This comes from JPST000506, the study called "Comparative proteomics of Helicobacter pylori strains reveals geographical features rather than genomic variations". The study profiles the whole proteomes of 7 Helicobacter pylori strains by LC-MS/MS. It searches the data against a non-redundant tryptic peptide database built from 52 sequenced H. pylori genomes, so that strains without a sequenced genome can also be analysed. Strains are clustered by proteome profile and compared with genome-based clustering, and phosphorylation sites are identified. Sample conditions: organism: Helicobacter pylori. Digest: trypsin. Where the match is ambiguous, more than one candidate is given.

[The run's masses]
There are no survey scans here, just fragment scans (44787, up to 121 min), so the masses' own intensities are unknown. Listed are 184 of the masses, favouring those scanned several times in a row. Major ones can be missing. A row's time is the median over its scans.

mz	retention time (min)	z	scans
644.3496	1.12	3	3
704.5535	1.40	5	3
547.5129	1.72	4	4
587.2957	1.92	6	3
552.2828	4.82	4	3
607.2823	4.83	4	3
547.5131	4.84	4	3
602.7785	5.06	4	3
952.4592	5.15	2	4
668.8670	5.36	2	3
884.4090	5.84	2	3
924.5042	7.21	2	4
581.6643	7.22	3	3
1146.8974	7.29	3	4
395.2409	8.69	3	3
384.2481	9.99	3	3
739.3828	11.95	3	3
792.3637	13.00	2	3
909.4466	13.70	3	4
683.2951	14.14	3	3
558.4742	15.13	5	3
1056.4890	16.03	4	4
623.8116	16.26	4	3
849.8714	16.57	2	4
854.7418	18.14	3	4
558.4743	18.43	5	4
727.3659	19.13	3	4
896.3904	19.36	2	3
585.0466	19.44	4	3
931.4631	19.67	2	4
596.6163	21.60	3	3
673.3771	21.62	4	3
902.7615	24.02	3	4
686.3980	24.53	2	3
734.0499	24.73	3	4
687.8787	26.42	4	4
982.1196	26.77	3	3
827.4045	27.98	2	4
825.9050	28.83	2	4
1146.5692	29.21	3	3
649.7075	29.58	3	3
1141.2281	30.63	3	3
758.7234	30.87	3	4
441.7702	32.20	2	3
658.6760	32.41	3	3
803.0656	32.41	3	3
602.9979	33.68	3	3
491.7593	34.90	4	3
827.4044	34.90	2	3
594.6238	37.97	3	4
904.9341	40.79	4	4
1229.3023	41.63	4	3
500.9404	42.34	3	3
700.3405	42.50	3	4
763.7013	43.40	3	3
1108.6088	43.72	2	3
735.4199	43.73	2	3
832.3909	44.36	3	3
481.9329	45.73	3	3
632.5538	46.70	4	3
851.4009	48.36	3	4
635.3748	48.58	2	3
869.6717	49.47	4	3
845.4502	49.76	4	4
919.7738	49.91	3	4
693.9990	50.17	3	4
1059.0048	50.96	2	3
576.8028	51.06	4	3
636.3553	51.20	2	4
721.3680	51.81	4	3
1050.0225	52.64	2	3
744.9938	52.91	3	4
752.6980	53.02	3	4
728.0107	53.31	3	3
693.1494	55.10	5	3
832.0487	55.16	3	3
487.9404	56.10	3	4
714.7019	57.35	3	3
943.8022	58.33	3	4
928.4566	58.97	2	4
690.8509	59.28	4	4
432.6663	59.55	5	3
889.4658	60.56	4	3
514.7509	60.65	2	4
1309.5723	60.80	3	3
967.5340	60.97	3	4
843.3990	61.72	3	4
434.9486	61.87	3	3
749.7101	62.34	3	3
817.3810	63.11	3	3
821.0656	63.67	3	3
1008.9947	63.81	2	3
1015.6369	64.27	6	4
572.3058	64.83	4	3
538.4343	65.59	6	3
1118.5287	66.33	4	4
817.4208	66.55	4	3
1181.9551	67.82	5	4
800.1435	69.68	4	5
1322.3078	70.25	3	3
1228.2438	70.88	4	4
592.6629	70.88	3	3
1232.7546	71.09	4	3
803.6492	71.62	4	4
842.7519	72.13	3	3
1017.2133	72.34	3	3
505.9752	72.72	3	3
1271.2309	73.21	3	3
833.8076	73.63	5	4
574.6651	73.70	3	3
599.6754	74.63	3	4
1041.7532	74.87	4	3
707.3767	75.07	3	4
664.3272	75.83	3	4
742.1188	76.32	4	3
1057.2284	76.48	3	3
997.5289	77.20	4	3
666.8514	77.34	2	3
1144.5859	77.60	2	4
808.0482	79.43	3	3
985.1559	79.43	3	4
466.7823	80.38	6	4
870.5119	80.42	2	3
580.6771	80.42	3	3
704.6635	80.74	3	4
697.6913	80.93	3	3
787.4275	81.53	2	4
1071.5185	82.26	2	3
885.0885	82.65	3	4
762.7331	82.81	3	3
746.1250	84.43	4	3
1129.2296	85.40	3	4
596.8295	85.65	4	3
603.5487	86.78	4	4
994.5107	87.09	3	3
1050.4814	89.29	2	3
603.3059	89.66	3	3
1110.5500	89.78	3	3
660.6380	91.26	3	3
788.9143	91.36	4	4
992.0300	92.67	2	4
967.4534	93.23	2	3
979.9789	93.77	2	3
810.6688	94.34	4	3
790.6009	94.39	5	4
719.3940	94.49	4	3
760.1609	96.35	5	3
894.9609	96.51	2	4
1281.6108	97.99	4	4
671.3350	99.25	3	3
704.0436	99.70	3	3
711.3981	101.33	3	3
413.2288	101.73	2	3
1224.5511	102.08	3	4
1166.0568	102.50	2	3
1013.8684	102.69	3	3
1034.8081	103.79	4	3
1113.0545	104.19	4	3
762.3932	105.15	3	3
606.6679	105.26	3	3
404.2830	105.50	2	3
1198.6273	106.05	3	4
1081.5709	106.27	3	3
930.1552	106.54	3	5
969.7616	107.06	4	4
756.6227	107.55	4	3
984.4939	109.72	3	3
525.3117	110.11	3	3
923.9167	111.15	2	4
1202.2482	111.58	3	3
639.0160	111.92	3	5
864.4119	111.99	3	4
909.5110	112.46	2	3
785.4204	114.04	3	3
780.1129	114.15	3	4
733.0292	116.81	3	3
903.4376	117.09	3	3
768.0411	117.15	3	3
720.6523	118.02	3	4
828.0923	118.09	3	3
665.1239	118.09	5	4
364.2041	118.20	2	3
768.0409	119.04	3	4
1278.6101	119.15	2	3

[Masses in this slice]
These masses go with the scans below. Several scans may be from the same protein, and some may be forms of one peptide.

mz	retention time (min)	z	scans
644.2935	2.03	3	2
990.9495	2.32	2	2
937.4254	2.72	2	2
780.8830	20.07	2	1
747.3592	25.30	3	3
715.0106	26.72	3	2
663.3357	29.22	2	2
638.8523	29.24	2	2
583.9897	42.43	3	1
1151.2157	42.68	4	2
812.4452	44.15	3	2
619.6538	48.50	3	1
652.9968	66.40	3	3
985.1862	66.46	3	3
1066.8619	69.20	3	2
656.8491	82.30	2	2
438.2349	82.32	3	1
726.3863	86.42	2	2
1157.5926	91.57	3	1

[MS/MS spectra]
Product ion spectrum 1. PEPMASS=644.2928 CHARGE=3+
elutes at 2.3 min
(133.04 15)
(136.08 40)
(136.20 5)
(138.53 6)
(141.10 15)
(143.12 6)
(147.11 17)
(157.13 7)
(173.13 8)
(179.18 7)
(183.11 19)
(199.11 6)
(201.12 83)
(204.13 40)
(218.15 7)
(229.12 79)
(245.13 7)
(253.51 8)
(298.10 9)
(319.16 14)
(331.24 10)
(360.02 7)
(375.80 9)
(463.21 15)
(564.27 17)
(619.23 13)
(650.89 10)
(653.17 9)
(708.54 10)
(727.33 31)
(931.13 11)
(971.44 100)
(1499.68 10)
Peptide call: IDISSFC[+57.0215]HPFYTGSD[+57.0215]K, 35%; else IDISSFC[+57.0215]HPFYTGSDK[+57.0215], 5%
The fragments leave the site open.
Peak annotations, assuming the first:
immonium C(cam)	133.04
immonium Y	136.08
y1	147.11
a2	201.12
b2	229.12
internal PF	245.13
internal C[+57.0215]H	298.10
y2	319.16
y4	463.21
y5	564.27
y6	727.33
y8	971.44

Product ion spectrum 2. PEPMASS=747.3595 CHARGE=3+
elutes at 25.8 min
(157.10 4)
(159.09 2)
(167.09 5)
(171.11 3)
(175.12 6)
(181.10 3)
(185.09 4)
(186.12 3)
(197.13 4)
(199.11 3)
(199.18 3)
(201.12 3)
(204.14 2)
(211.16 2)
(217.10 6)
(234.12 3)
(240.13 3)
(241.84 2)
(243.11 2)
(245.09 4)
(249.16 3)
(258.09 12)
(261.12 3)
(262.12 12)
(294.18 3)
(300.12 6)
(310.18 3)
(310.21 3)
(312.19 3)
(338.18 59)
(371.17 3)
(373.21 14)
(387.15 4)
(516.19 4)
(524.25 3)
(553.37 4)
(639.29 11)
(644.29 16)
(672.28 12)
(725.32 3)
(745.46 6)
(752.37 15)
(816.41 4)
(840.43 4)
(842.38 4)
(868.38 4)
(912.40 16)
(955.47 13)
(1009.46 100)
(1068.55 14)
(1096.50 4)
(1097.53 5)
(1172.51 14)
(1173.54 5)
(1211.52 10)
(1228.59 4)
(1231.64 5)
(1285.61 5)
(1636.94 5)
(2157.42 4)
Peptide call: PSDSEKPTIIYPC[+57.0215]LWDYR, 99%
Peak annotations:
a2	157.10
immonium W	159.09
internal PT-CO	171.11
y1	175.12
internal PT-H2O	181.10
b2	185.09
internal PT	199.11
internal PC[+57.0215]	258.09
internal YP	261.12
internal PTI-H2O	294.18
b3	300.12
internal PTI	312.19
y2	338.18
b7++	371.17
b4	387.15
b5	516.19
y4	639.29
b6	644.29
internal PC[+57.0215]LWD	672.28
y5	752.37
b8	842.38
y6	912.40
b9	955.47
y7	1009.46
b10	1068.55
y8	1172.51
y8 13C	1173.54
b11	1231.64
y9	1285.61

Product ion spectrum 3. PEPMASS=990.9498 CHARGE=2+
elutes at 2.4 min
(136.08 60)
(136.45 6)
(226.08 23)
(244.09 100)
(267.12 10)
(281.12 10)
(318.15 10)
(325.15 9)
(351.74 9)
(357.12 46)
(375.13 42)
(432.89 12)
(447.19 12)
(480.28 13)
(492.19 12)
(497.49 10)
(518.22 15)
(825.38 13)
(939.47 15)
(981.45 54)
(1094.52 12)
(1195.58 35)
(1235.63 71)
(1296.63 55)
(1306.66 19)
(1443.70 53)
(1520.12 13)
Peptide call: unknown

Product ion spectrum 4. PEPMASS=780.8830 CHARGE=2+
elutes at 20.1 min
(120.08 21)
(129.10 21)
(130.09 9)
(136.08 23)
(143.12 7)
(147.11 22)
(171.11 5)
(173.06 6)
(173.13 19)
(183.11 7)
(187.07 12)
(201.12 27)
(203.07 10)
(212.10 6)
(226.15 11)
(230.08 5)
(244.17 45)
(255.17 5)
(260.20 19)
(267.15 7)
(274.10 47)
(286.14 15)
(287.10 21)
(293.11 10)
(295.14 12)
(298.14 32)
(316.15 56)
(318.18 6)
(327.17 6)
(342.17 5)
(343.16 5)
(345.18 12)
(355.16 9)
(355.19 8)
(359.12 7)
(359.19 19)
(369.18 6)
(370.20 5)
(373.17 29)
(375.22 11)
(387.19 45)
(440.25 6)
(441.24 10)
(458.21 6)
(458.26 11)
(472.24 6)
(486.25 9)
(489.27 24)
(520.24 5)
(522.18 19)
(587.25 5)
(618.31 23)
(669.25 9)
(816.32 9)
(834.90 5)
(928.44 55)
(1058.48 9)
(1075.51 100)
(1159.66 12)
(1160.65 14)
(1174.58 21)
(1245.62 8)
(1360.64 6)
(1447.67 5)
Peptide call: LSDAVFFYENDLK, 99%
Peak annotations:
immonium F	120.08
y1-H2O	129.10
y1-NH3	130.09
immonium Y	136.08
internal AV-CO	143.12
y1	147.11
internal AV	171.11
a2	173.13
b2-H2O	183.11
internal DA	187.07
b2	201.12
internal SD	203.07
internal ND	230.08
y2	260.20
internal FF-CO	267.15
internal SDA	274.10
internal DAV	286.14
internal YE	293.11
internal FF	295.14
b3-H2O	298.14
b3	316.15
internal AVF	318.18
internal NDL	343.16
internal END	359.12
a4	359.19
b4-H2O	369.18
internal SDAV	373.17
y3	375.22
b4	387.19
internal FFY	458.21
a5	458.26
y4-NH3	472.24
b5	486.25
y4	489.27
internal YEND	522.18
internal FFYE	587.25
y5	618.31
y7	928.44
y8-NH3	1058.48
y8	1075.51
y9	1174.58
y10	1245.62
y11	1360.64
y12	1447.67

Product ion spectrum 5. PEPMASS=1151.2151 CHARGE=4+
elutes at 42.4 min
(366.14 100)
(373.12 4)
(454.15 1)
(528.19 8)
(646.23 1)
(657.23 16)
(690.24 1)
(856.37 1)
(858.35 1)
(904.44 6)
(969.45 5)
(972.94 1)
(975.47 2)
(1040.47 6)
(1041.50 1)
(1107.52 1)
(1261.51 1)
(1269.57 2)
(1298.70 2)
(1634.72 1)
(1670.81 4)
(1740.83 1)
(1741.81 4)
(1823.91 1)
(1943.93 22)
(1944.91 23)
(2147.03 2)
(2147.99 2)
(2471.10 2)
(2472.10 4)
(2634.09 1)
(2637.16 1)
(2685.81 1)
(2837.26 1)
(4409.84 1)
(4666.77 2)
Peptide call: unassigned

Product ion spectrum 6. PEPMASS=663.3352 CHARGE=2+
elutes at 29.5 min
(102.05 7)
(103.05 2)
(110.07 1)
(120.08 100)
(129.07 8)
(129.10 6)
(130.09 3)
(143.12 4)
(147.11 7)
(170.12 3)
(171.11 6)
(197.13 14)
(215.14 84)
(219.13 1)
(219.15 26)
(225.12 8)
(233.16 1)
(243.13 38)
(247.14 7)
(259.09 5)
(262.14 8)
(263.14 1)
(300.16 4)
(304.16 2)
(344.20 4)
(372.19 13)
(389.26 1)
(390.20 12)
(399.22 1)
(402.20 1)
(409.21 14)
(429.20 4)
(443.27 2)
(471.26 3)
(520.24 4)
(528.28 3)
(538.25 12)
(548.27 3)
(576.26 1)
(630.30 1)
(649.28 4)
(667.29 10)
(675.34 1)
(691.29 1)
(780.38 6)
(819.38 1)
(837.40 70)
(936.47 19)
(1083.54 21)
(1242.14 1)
Peptide call: EIFVGLEEFDK, 99%
Peak annotations:
a1	102.05
immonium F	120.08
y1-H2O	129.10
y1-NH3	130.09
internal GL-CO	143.12
y1	147.11
internal GL	171.11
a2	215.14
internal FV-CO	219.15
b2-H2O	225.12
b2	243.13
internal FV	247.14
internal EE	259.09
y2	262.14
y2 13C	263.14
internal GLE	300.16
internal FVG	304.16
b3-H2O	372.19
b3	390.20
internal VGLE	399.22
y3	409.21
internal GLEE	429.20
b4-H2O	471.26
y4-H2O	520.24
b5-H2O	528.28
y4	538.25
y5-H2O	649.28
y5	667.29
y6	780.38
y7-H2O	819.38
y7	837.40
y8	936.47
y9	1083.54

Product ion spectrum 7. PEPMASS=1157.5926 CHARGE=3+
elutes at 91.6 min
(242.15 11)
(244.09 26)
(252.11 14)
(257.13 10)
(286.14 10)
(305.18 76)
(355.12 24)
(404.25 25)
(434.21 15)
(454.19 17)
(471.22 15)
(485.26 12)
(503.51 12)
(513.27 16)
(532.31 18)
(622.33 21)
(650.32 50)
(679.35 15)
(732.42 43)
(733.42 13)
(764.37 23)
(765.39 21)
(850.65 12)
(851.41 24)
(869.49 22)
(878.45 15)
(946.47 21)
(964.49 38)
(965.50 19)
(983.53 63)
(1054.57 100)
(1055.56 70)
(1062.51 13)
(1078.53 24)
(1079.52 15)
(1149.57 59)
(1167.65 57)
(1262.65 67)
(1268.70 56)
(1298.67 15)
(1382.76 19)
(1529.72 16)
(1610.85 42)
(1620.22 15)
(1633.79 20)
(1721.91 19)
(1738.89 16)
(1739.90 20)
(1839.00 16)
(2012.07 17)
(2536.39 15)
Peptide call: GVENIHNSINALQQDVQDNLTIANHSLQVSAK, 99%
Peak annotations:
internal LQ	242.15
internal EN	244.09
internal HN	252.11
internal QQ	257.13
b3	286.14
y3	305.18
y4	404.25
internal QQDV	471.22
b5	513.27
y5	532.31
a6	622.33
b6	650.32
y7	732.42
y7 13C	733.42
b7	764.37
b7 13C	765.39
b8	851.41
y8	869.49
b9-H2O	946.47
b9	964.49
y9-H2O	965.50
y9	983.53
y10	1054.57
y10 13C	1055.56
b10	1078.53
b10 13C	1079.52
b11	1149.57
y11	1167.65
b12	1262.65
y12	1268.70
y15	1610.85
b15	1633.79
y16-NH3	1721.91
y16	1738.89
y16 13C	1739.90

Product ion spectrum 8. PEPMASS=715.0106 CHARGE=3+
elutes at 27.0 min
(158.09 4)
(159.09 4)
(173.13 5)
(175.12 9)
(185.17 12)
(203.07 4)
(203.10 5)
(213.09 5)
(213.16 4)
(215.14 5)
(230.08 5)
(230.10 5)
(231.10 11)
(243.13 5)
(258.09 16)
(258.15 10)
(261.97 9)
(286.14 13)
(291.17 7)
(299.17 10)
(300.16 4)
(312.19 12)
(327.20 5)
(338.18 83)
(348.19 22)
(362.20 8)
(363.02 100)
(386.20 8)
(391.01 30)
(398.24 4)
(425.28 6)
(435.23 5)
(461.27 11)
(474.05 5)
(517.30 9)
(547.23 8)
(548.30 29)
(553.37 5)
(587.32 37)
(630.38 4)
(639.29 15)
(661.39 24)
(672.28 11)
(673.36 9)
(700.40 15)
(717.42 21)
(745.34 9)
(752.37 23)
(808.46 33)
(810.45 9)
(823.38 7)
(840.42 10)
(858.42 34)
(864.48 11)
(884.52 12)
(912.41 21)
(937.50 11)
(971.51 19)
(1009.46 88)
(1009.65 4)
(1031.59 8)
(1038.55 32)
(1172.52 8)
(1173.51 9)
Relative to scan 2, the neutral mass is about 97.05 Da lighter. Recurring here: scan 2's y1, y2, y4, y5, y6, y7 and y8. Moved by the same mass: that scan's b3 to 203.07 (b2 here), b6 to 547.23 (b5 here), b8 to 745.34 (b7 here), b9 to 858.42 (b8 here), b10 to 971.51 (b9 here).
Peptide call: SDSEKPTIIYPC[+57.0215]LWDYR, 99%
Peak annotations:
y1-NH3	158.09
immonium W	159.09
y1	175.12
b2	203.07
internal PTI	312.19
internal KPT	327.20
y2	338.18
internal PTII	425.28
b5	547.23
y4	639.29
internal PC[+57.0215]LWD	672.28
b7	745.34
y5	752.37
b8-H2O	840.42
b8	858.42
y6	912.41
b9	971.51
y7	1009.46
y8	1172.52
y8 13C	1173.51

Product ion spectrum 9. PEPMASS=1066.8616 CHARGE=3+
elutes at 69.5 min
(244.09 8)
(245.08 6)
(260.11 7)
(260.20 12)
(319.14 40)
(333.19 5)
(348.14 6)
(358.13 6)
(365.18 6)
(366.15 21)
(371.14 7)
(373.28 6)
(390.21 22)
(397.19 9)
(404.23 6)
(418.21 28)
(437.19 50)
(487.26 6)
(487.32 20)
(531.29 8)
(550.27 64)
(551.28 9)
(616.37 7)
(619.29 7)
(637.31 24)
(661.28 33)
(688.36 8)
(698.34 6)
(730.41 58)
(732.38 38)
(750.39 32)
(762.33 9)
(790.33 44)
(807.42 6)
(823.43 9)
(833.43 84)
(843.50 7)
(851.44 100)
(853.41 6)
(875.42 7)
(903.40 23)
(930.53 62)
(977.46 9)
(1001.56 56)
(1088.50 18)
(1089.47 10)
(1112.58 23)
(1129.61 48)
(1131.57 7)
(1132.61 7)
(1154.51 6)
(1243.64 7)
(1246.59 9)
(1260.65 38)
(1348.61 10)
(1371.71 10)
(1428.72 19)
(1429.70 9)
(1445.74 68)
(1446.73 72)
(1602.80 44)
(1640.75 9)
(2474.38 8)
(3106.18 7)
Peptide call: NNHAISLTPPSTYDEIGQMQASINENILK, 99%
Peak annotations:
internal NE	244.09
internal DE	245.08
internal QM	260.11
y2	260.20
b3-H2O	348.14
internal NEN	358.13
b3	366.15
y3	373.28
b4	437.19
y4	487.32
b5	550.27
b5 13C	551.28
y5	616.37
b6-H2O	619.29
b6	637.31
internal PPSTYD	661.28
y6	730.41
b7-H2O	732.38
b7	750.39
a8	823.43
b8-H2O	833.43
y7	843.50
b8	851.44
y8	930.53
y9	1001.56
y10-NH3	1112.58
y10	1129.61
y11-NH3	1243.64
y11	1260.65
y12-NH3	1371.71
y13-NH3	1428.72
y13	1445.74
y13 13C	1446.73
b15	1640.75

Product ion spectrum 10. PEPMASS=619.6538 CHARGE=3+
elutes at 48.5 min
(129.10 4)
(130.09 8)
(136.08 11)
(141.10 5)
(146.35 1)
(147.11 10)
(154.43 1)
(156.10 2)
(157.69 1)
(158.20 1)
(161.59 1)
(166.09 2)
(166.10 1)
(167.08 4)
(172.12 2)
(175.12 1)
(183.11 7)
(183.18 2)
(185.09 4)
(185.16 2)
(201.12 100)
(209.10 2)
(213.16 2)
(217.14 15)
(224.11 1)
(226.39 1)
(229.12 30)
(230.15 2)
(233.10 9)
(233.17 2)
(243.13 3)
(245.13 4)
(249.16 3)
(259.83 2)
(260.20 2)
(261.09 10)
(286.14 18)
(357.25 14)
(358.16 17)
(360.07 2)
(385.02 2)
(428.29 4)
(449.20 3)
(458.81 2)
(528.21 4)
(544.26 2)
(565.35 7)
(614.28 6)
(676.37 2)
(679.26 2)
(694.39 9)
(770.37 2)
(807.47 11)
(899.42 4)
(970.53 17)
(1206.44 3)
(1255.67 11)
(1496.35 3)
Peptide call: DLEMIGDIYIEHAPLK, 99%
Peak annotations:
y1-H2O	129.10
y1-NH3	130.09
immonium Y	136.08
y1	147.11
a2	201.12
internal HA	209.10
internal MI-CO	217.14
b2	229.12
internal EM-CO	233.10
internal LE	243.13
internal MI	245.13
y2	260.20
internal EM	261.09
internal IGD	286.14
y3	357.25
b3	358.16
y4	428.29
internal GDIY	449.20
y5	565.35
y6-H2O	676.37
y6	694.39
y7	807.47
y8	970.53
y11	1255.67

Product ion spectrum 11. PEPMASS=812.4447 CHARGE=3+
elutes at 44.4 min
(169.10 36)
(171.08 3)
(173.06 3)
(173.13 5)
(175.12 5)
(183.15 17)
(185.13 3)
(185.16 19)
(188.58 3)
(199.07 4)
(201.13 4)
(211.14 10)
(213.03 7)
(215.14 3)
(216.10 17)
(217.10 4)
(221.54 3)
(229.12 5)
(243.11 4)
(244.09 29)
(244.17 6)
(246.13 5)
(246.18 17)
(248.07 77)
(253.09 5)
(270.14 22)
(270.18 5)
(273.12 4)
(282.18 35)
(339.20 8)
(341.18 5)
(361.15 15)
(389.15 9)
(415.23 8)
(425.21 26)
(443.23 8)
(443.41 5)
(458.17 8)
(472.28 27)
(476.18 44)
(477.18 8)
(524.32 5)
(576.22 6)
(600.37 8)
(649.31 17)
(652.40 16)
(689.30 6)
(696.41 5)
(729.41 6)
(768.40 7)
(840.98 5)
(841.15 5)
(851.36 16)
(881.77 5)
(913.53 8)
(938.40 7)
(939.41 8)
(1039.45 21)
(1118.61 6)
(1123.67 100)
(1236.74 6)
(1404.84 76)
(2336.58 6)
Peptide call: SC[+57.0215]LDIGSGAGLPAIPLALEKPEVK, 90%
Peak annotations:
internal PA	169.10
internal LP-CO	183.15
internal AI	185.13
internal LD-CO	201.13
internal LP	211.14
internal SGA	216.10
internal SGA 13C	217.10
internal LD	229.12
y2	246.18
b2	248.07
internal GSGA	273.12
internal LPA	282.18
internal AGLP	339.20
b3	361.15
internal C[+57.0215]LD	389.15
b4-H2O	458.17
y4	472.28
b4	476.18
b4 13C	477.18
y5	600.37
internal PLALEK	652.40
y6	729.41
y8	913.53
y10	1123.67
y13	1404.84

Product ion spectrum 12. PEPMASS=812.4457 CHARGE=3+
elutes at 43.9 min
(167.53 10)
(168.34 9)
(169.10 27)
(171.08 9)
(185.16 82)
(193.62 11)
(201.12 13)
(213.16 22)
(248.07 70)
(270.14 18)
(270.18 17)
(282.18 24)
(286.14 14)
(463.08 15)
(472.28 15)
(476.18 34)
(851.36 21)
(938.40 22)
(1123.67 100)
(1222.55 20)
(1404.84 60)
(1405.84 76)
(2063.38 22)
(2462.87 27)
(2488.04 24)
The same precursor as scan 11. The peaks in common include that scan's b2, b4, y4, y10 and y13.
Peptide call: SC[+57.0215]LDIGSGAGLPAIPLALEKPEVK, 60%
Peak annotations:
b2	248.07
internal LPA	282.18
internal DIG	286.14
y4	472.28
b4	476.18
y10	1123.67
y13	1404.84
y13 13C	1405.84

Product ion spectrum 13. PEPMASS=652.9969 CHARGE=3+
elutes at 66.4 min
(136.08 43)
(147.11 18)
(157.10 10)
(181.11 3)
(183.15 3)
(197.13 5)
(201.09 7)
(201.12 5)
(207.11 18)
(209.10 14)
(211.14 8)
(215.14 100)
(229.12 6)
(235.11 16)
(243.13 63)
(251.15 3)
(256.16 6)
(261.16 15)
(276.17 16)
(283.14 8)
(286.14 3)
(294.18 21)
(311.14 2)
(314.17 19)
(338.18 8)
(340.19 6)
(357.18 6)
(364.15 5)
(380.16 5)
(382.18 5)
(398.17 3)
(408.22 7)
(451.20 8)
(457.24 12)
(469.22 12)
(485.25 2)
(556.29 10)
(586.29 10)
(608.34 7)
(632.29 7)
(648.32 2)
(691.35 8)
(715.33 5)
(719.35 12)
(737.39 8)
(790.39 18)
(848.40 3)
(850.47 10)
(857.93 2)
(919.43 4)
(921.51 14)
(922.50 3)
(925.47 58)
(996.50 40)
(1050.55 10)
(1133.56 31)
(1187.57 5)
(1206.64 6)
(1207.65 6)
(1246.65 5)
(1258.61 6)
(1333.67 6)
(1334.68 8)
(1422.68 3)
Peptide call: IEAYFSLHAPLEEYFK, 99%
Peak annotations:
immonium Y	136.08
y1	147.11
internal HA-CO	181.11
internal PL-CO	183.15
internal EA	201.09
internal SL	201.12
internal AY-CO	207.11
internal HA	209.10
internal PL	211.14
a2	215.14
internal AY	235.11
b2	243.13
internal LH	251.15
y2-H2O	276.17
internal YF-CO	283.14
y2	294.18
internal YF	311.14
b3	314.17
internal SLH	338.18
internal PLE	340.19
internal EAY	364.15
internal YFS-H2O	380.16
internal AYF	382.18
internal YFS	398.17
y3	457.24
internal PLEE	469.22
internal FSLH	485.25
y4	586.29
internal PLEEY	632.29
y5	715.33
y14++	857.93
y7	925.47
y8	996.50
y9	1133.56
y10	1246.65
y11	1333.67
y11 13C	1334.68

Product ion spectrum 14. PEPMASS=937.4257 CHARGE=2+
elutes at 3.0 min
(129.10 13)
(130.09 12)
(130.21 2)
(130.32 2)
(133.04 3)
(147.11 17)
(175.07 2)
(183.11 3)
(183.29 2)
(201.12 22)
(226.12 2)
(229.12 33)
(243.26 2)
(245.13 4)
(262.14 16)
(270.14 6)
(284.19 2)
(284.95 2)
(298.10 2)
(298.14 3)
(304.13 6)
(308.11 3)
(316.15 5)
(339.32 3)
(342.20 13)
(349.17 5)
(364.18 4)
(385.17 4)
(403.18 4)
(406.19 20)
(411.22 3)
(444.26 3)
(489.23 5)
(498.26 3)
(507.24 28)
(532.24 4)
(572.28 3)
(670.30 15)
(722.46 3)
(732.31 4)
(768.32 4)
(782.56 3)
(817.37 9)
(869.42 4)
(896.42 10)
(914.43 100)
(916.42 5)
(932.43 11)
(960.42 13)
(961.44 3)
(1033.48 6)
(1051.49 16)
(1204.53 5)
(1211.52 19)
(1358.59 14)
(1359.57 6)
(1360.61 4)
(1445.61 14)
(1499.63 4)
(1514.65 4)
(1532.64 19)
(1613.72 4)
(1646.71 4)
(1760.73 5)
Peptide call: IDISSFC[+57.0215]HPFYTGSDK, 99%
Peak annotations:
y1-H2O	129.10
y1-NH3	130.09
immonium C(cam)	133.04
y1	147.11
internal SS	175.07
a2	201.12
b2	229.12
internal PF	245.13
y2	262.14
internal C[+57.0215]H	298.10
internal DIS-H2O	298.14
internal FC[+57.0215]	308.11
internal DIS	316.15
b3	342.20
y3	349.17
internal DISS	403.18
y4	406.19
b4-H2O	411.22
y5-H2O	489.23
b5-H2O	498.26
y5	507.24
y6	670.30
y7	817.37
y8-H2O	896.42
y8	914.43
a8	932.43
b8	960.42
b8 13C	961.44
y9-H2O	1033.48
y9	1051.49
b10	1204.53
y10	1211.52
y11	1358.59
y11 13C	1359.57
y12	1445.61
y13-H2O	1514.65
y13	1532.64

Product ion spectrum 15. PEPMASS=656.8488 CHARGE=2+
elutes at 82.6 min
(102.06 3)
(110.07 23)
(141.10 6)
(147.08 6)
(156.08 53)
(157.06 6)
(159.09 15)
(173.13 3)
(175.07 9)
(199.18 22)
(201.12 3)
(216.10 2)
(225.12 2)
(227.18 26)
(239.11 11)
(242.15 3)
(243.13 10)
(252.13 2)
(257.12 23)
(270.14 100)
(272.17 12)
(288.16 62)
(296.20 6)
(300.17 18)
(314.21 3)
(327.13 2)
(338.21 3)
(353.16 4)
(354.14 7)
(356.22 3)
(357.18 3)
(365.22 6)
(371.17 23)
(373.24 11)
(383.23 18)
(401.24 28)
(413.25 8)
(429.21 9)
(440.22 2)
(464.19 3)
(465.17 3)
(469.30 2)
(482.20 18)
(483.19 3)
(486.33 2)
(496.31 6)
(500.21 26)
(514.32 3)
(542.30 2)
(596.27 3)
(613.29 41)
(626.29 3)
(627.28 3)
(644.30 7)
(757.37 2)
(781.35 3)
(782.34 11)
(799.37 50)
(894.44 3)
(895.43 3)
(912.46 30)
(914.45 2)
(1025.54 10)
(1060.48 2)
Peptide call: SSILLWLENTH, 99%
Peak annotations:
immonium E	102.06
immonium H	110.07
a2	147.08
y1	156.08
b2-H2O	157.06
immonium W	159.09
internal SI-CO	173.13
b2	175.07
internal IL-CO	199.18
internal SI	201.12
internal NT	216.10
internal LE-H2O	225.12
internal IL	227.18
y2-H2O	239.11
internal LE	243.13
y2	257.12
b3-H2O	270.14
internal LW-CO	272.17
b3	288.16
internal SIL-H2O	296.20
internal LW	300.17
internal SIL	314.21
y3-H2O	353.16
y3-NH3	354.14
internal LEN	357.18
y3	371.17
a4	373.24
b4-H2O	383.23
b4	401.24
internal LLW	413.25
internal WLE	429.21
y4-H2O	482.20
a5	486.33
b5-H2O	496.31
y4	500.21
b5	514.32
internal LWLE	542.30
y5-NH3	596.27
y5	613.29
y6-NH3	782.34
y6	799.37
y7-H2O	894.44
y7-NH3	895.43
y7	912.46
y8	1025.54

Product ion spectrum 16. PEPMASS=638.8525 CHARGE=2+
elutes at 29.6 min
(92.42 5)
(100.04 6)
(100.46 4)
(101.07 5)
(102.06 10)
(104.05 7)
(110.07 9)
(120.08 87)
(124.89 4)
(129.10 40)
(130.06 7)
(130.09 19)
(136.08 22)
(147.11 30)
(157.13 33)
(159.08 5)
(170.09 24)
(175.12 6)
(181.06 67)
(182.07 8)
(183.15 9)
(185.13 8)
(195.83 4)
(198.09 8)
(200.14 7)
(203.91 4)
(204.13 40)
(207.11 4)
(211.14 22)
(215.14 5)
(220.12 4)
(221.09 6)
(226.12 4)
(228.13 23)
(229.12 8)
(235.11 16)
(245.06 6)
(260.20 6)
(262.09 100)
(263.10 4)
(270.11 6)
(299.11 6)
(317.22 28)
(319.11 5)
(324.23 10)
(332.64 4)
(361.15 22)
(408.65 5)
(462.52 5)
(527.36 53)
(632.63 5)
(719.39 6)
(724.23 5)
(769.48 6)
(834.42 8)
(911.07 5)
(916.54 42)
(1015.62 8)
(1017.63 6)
Peptide call: NM[+15.9949]VFELPIIGK, 99%
Peak annotations:
immonium E	102.06
immonium M	104.05
immonium F	120.08
y1-H2O	129.10
y1-NH3	130.09
y1	147.11
internal LP-CO	183.15
b2-CH4SO	198.09
y2	204.13
internal LP	211.14
b2-NH3	245.06
b2	262.09
y3	317.22
internal LPI	324.23
b3	361.15
y5	527.36
y7	769.48
y8	916.54
y9	1015.62

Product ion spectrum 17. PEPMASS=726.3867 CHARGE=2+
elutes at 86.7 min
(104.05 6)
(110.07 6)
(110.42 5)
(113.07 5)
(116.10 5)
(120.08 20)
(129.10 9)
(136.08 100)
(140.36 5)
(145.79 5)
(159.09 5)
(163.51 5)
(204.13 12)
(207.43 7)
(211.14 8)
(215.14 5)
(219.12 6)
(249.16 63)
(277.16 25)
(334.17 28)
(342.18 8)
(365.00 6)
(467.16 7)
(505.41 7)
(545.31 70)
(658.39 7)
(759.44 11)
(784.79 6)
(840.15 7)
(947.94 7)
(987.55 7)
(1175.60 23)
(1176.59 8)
Peptide call: IYGMDITLPLMGK, 99%
Peak annotations:
immonium M	104.05
y1-H2O	129.10
immonium Y	136.08
y2	204.13
internal LP	211.14
internal IT	215.14
a2	249.16
b2	277.16
b3	334.17
internal PLM	342.18
internal YGMD	467.16
y5	545.31
y6	658.39
y7	759.44
y9	987.55
y11	1175.60
y11 13C	1176.59

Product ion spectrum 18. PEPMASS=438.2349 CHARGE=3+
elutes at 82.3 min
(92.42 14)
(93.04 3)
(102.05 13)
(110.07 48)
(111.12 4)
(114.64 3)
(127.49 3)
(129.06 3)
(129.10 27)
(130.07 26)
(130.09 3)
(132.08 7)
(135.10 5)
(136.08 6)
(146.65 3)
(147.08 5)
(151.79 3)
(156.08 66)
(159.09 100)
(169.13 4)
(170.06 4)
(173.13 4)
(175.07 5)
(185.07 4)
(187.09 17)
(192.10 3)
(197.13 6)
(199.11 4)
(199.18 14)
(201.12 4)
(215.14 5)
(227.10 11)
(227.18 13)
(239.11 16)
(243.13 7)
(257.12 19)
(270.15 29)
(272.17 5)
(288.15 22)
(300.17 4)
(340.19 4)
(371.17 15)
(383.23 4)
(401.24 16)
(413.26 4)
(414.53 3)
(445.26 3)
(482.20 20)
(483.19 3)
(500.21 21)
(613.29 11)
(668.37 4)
The same neutral mass as scan 15, at another charge and at about the same time. The peaks in common include that scan's b2, b3, b4, y1, y2, y3, y4 and y5.
Peptide call: SSILLWLENTH, 99%
Peak annotations:
immonium E	102.05
immonium H	110.07
y2++	129.06
a2	147.08
y1	156.08
immonium W	159.09
internal SI-CO	173.13
b2	175.07
internal IL-CO	199.18
internal SI	201.12
internal LE-CO	215.14
internal IL	227.18
y2-H2O	239.11
internal LE	243.13
y2	257.12
b3-H2O	270.15
internal LW-CO	272.17
b3	288.15
internal LW	300.17
y3	371.17
b4-H2O	383.23
b4	401.24
internal LLW	413.26
y4-H2O	482.20
y4	500.21
y5	613.29

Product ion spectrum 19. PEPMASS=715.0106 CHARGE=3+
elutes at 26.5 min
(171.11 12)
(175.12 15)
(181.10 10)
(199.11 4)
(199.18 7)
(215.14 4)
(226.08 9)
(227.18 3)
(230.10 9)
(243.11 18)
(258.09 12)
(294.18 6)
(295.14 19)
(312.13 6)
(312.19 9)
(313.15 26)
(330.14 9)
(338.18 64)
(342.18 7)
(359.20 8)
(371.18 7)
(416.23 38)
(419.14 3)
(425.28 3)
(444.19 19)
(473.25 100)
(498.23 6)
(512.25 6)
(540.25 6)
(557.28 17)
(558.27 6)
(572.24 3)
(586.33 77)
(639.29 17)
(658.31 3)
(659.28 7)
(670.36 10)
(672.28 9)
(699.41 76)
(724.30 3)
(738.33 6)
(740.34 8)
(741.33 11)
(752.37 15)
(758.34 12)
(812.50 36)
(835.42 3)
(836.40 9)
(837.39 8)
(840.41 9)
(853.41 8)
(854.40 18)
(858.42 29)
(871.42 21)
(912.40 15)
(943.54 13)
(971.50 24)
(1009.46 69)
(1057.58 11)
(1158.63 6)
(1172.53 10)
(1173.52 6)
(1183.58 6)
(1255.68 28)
The same precursor as scan 8. Shared peaks include scan 8's b9, y1, y2, y4, y5, y6, y7 and y8.
Peptide call: SDSEKPTIIYPC[+57.0215]LWDYR, 99%
Peak annotations:
y1	175.12
internal PTI-H2O	294.18
internal PTI	312.19
y2	338.18
internal PC[+57.0215]L	371.18
b4	419.14
internal PTII	425.28
y4	639.29
internal PC[+57.0215]LWD	672.28
y5	752.37
b14-NH3++	837.39
b8-H2O	840.41
b8	858.42
y6	912.40
b9	971.50
y7	1009.46
y8	1172.53
y8 13C	1173.52

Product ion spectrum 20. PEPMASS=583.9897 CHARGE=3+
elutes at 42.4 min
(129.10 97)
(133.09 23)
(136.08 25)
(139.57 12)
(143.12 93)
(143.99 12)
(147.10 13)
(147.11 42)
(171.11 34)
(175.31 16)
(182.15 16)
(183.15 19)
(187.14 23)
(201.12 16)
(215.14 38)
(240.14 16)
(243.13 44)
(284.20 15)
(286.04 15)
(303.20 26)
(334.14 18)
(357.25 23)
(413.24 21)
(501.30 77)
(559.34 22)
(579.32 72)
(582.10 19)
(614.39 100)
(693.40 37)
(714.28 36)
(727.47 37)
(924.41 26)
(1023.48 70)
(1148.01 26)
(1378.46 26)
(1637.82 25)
Peptide call: EDNHFAPLVILGSPLK, 90%
Peak annotations:
y1-H2O	129.10
y1	147.11
internal ILG	284.20
y3	357.25
y5	501.30
y6	614.39
b6	714.28
y7	727.47
b8	924.41
b9	1023.48

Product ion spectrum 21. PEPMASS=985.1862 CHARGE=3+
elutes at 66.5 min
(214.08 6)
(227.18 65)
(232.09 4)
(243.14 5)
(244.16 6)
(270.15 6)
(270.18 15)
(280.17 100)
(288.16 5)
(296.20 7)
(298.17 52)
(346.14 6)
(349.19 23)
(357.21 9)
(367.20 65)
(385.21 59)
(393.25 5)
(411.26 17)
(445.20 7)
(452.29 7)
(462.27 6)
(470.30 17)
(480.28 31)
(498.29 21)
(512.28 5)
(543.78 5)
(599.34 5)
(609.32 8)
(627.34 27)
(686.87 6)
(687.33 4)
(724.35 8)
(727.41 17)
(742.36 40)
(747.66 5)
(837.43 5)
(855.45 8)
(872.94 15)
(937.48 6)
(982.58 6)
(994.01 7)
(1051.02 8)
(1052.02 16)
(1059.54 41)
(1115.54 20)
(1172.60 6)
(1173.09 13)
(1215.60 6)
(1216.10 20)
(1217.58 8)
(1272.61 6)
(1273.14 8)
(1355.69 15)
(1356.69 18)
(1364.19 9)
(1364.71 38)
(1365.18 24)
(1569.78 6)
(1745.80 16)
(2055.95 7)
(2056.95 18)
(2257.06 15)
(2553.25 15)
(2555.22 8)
Peptide call: IIPSLSLEDLEYAHGFGEVRPQVLDR, 90%
Peak annotations:
b2	227.18
y4-NH3++	243.14
internal SLS-H2O	270.15
internal IPS-H2O	280.17
internal SLS	288.16
internal IPS	298.17
internal PSLS	385.21
b4-H2O	393.25
b4	411.26
internal SLED	445.20
internal PSLSL	498.29
internal PSLSLE	627.34
y12++	686.87
y6	727.41
y8	982.58
y18++	1051.02
y19++	1115.54
y21++	1215.60
b12-H2O	1355.69
b12-H2O 13C	1356.69
y24++	1364.19

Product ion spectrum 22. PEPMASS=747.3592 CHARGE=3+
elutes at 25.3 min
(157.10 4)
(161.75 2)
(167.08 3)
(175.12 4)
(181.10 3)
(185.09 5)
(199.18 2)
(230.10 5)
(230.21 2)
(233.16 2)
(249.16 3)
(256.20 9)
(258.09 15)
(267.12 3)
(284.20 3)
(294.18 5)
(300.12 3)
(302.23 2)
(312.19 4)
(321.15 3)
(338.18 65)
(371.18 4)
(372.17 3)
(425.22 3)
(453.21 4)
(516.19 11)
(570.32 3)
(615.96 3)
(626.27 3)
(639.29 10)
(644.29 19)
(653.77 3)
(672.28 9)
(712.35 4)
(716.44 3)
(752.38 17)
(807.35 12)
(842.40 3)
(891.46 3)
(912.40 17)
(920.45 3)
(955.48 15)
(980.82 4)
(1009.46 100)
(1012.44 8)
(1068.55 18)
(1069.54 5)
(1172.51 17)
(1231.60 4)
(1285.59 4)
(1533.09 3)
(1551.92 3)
The same precursor as scan 2. The peaks in common include scan 2's y1, y2, y4, y5, y6, y7, y8 and y9.
Peptide call: PSDSEKPTIIYPC[+57.0215]LWDYR, 99%
Peak annotations:
a2	157.10
b2-H2O	167.08
y1	175.12
b2	185.09
internal PC[+57.0215]-CO	230.10
internal PC[+57.0215]	258.09
internal PTI-H2O	294.18
b3	300.12
internal PTI	312.19
y2-NH3	321.15
y2	338.18
b7++	371.18
y3	453.21
b5	516.19
b6-H2O	626.27
y4	639.29
b6	644.29
internal PC[+57.0215]LWD	672.28
y5	752.38
b8	842.40
y6	912.40
b9	955.48
y7	1009.46
b10	1068.55
b10 13C	1069.54
y8	1172.51
y9	1285.59

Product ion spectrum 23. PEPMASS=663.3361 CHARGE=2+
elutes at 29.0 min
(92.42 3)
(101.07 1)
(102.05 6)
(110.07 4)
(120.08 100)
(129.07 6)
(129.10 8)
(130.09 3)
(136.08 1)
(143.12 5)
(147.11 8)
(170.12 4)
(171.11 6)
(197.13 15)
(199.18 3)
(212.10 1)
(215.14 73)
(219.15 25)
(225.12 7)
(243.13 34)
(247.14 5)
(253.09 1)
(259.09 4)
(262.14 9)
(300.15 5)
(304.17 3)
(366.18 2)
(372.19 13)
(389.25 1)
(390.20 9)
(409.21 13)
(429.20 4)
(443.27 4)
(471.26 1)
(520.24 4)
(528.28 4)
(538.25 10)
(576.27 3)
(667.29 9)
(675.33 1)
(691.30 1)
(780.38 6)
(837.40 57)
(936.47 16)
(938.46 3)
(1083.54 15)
The same precursor as scan 6. Shared peaks include that scan's y2, y3, y4, y5, y6, y7, y8 and y9.
Peptide call: EIFVGLEEFDK, 99%
Peak annotations:
a1	102.05
immonium F	120.08
y1-H2O	129.10
y1-NH3	130.09
internal GL-CO	143.12
y1	147.11
internal GL	171.11
a2	215.14
internal FV-CO	219.15
b2-H2O	225.12
b2	243.13
internal FV	247.14
internal EE	259.09
y2	262.14
internal GLE	300.15
internal FVG	304.17
b3-H2O	372.19
b3	390.20
y3	409.21
internal GLEE	429.20
b4-H2O	471.26
y4-H2O	520.24
b5-H2O	528.28
y4	538.25
y5	667.29
y6	780.38
y7	837.40
y8	936.47
y9	1083.54

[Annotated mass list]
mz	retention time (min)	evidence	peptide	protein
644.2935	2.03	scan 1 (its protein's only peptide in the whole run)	IDISSFC[+57.0215]HPFYTGSD[+57.0215]K (only a guess)	rpmE, if the peptide is right (rests on one peptide)
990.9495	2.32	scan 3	unassigned	-
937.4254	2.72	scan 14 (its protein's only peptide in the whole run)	IDISSFC[+57.0215]HPFYTGSDK	rpmE (rests on one peptide)
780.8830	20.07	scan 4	LSDAVFFYENDLK	glyS
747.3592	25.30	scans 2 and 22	PSDSEKPTIIYPC[+57.0215]LWDYR	DUF493 family protein (A0AAE7ATE2)
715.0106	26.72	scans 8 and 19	SDSEKPTIIYPC[+57.0215]LWDYR	DUF493 family protein (A0AAE7ATE2)
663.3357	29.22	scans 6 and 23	EIFVGLEEFDK	mqo
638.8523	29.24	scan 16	NM[+15.9949]VFELPIIGK	mqo
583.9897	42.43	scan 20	EDNHFAPLVILGSPLK	aroA
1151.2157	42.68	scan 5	unassigned	-
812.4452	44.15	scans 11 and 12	SC[+57.0215]LDIGSGAGLPAIPLALEKPEVK	rsmG
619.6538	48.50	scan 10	DLEMIGDIYIEHAPLK	aroA
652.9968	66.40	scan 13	IEAYFSLHAPLEEYFK	a variant or close relative of glyS
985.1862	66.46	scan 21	IIPSLSLEDLEYAHGFGEVRPQVLDR	mqo
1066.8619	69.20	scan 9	NNHAISLTPPSTYDEIGQMQASINENILK	Methyl-accepting chemotaxis protein (A0A7K1NZ06)
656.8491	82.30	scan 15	SSILLWLENTH	a variant or close relative of thrC
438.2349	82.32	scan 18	SSILLWLENTH	a variant or close relative of thrC
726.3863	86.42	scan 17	IYGMDITLPLMGK	a variant or close relative of Methyl-accepting chemotaxis protein (A0A7K1NZ06)
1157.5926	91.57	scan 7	GVENIHNSINALQQDVQDNLTIANHSLQVSAK	a variant or close relative of Methyl-accepting chemotaxis protein (A0A7K1NZ06)

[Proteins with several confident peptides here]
- Scans 2, 8, 19 and 22: 2 peptides of DUF493 family protein (HK440_04970, A0AAE7ATE2). These scans cover residues 2-19 of its 86 residues.
- Scans 4 and 13: 2 peptides of Glycine--tRNA ligase beta subunit (glyS, Q9ZKM9) or of its close relatives.
- Scans 6, 16, 21 and 23: 3 peptides of Malate:quinone oxidoreductase (mqo, O24913). These scans cover residues 120-130, 339-349 and 359-384 of its 450 residues.
- Scans 7, 9 and 17: 3 peptides of Methyl-accepting chemotaxis protein (F7218_01955, A0A7K1NZ06) or of its close relatives.
- Scans 10 and 20: 2 peptides of 3-phosphoshikimate 1-carboxyvinyltransferase (aroA, A0A1Q9J8J3). These scans cover residues 130-145 and 274-289 of its 429 residues.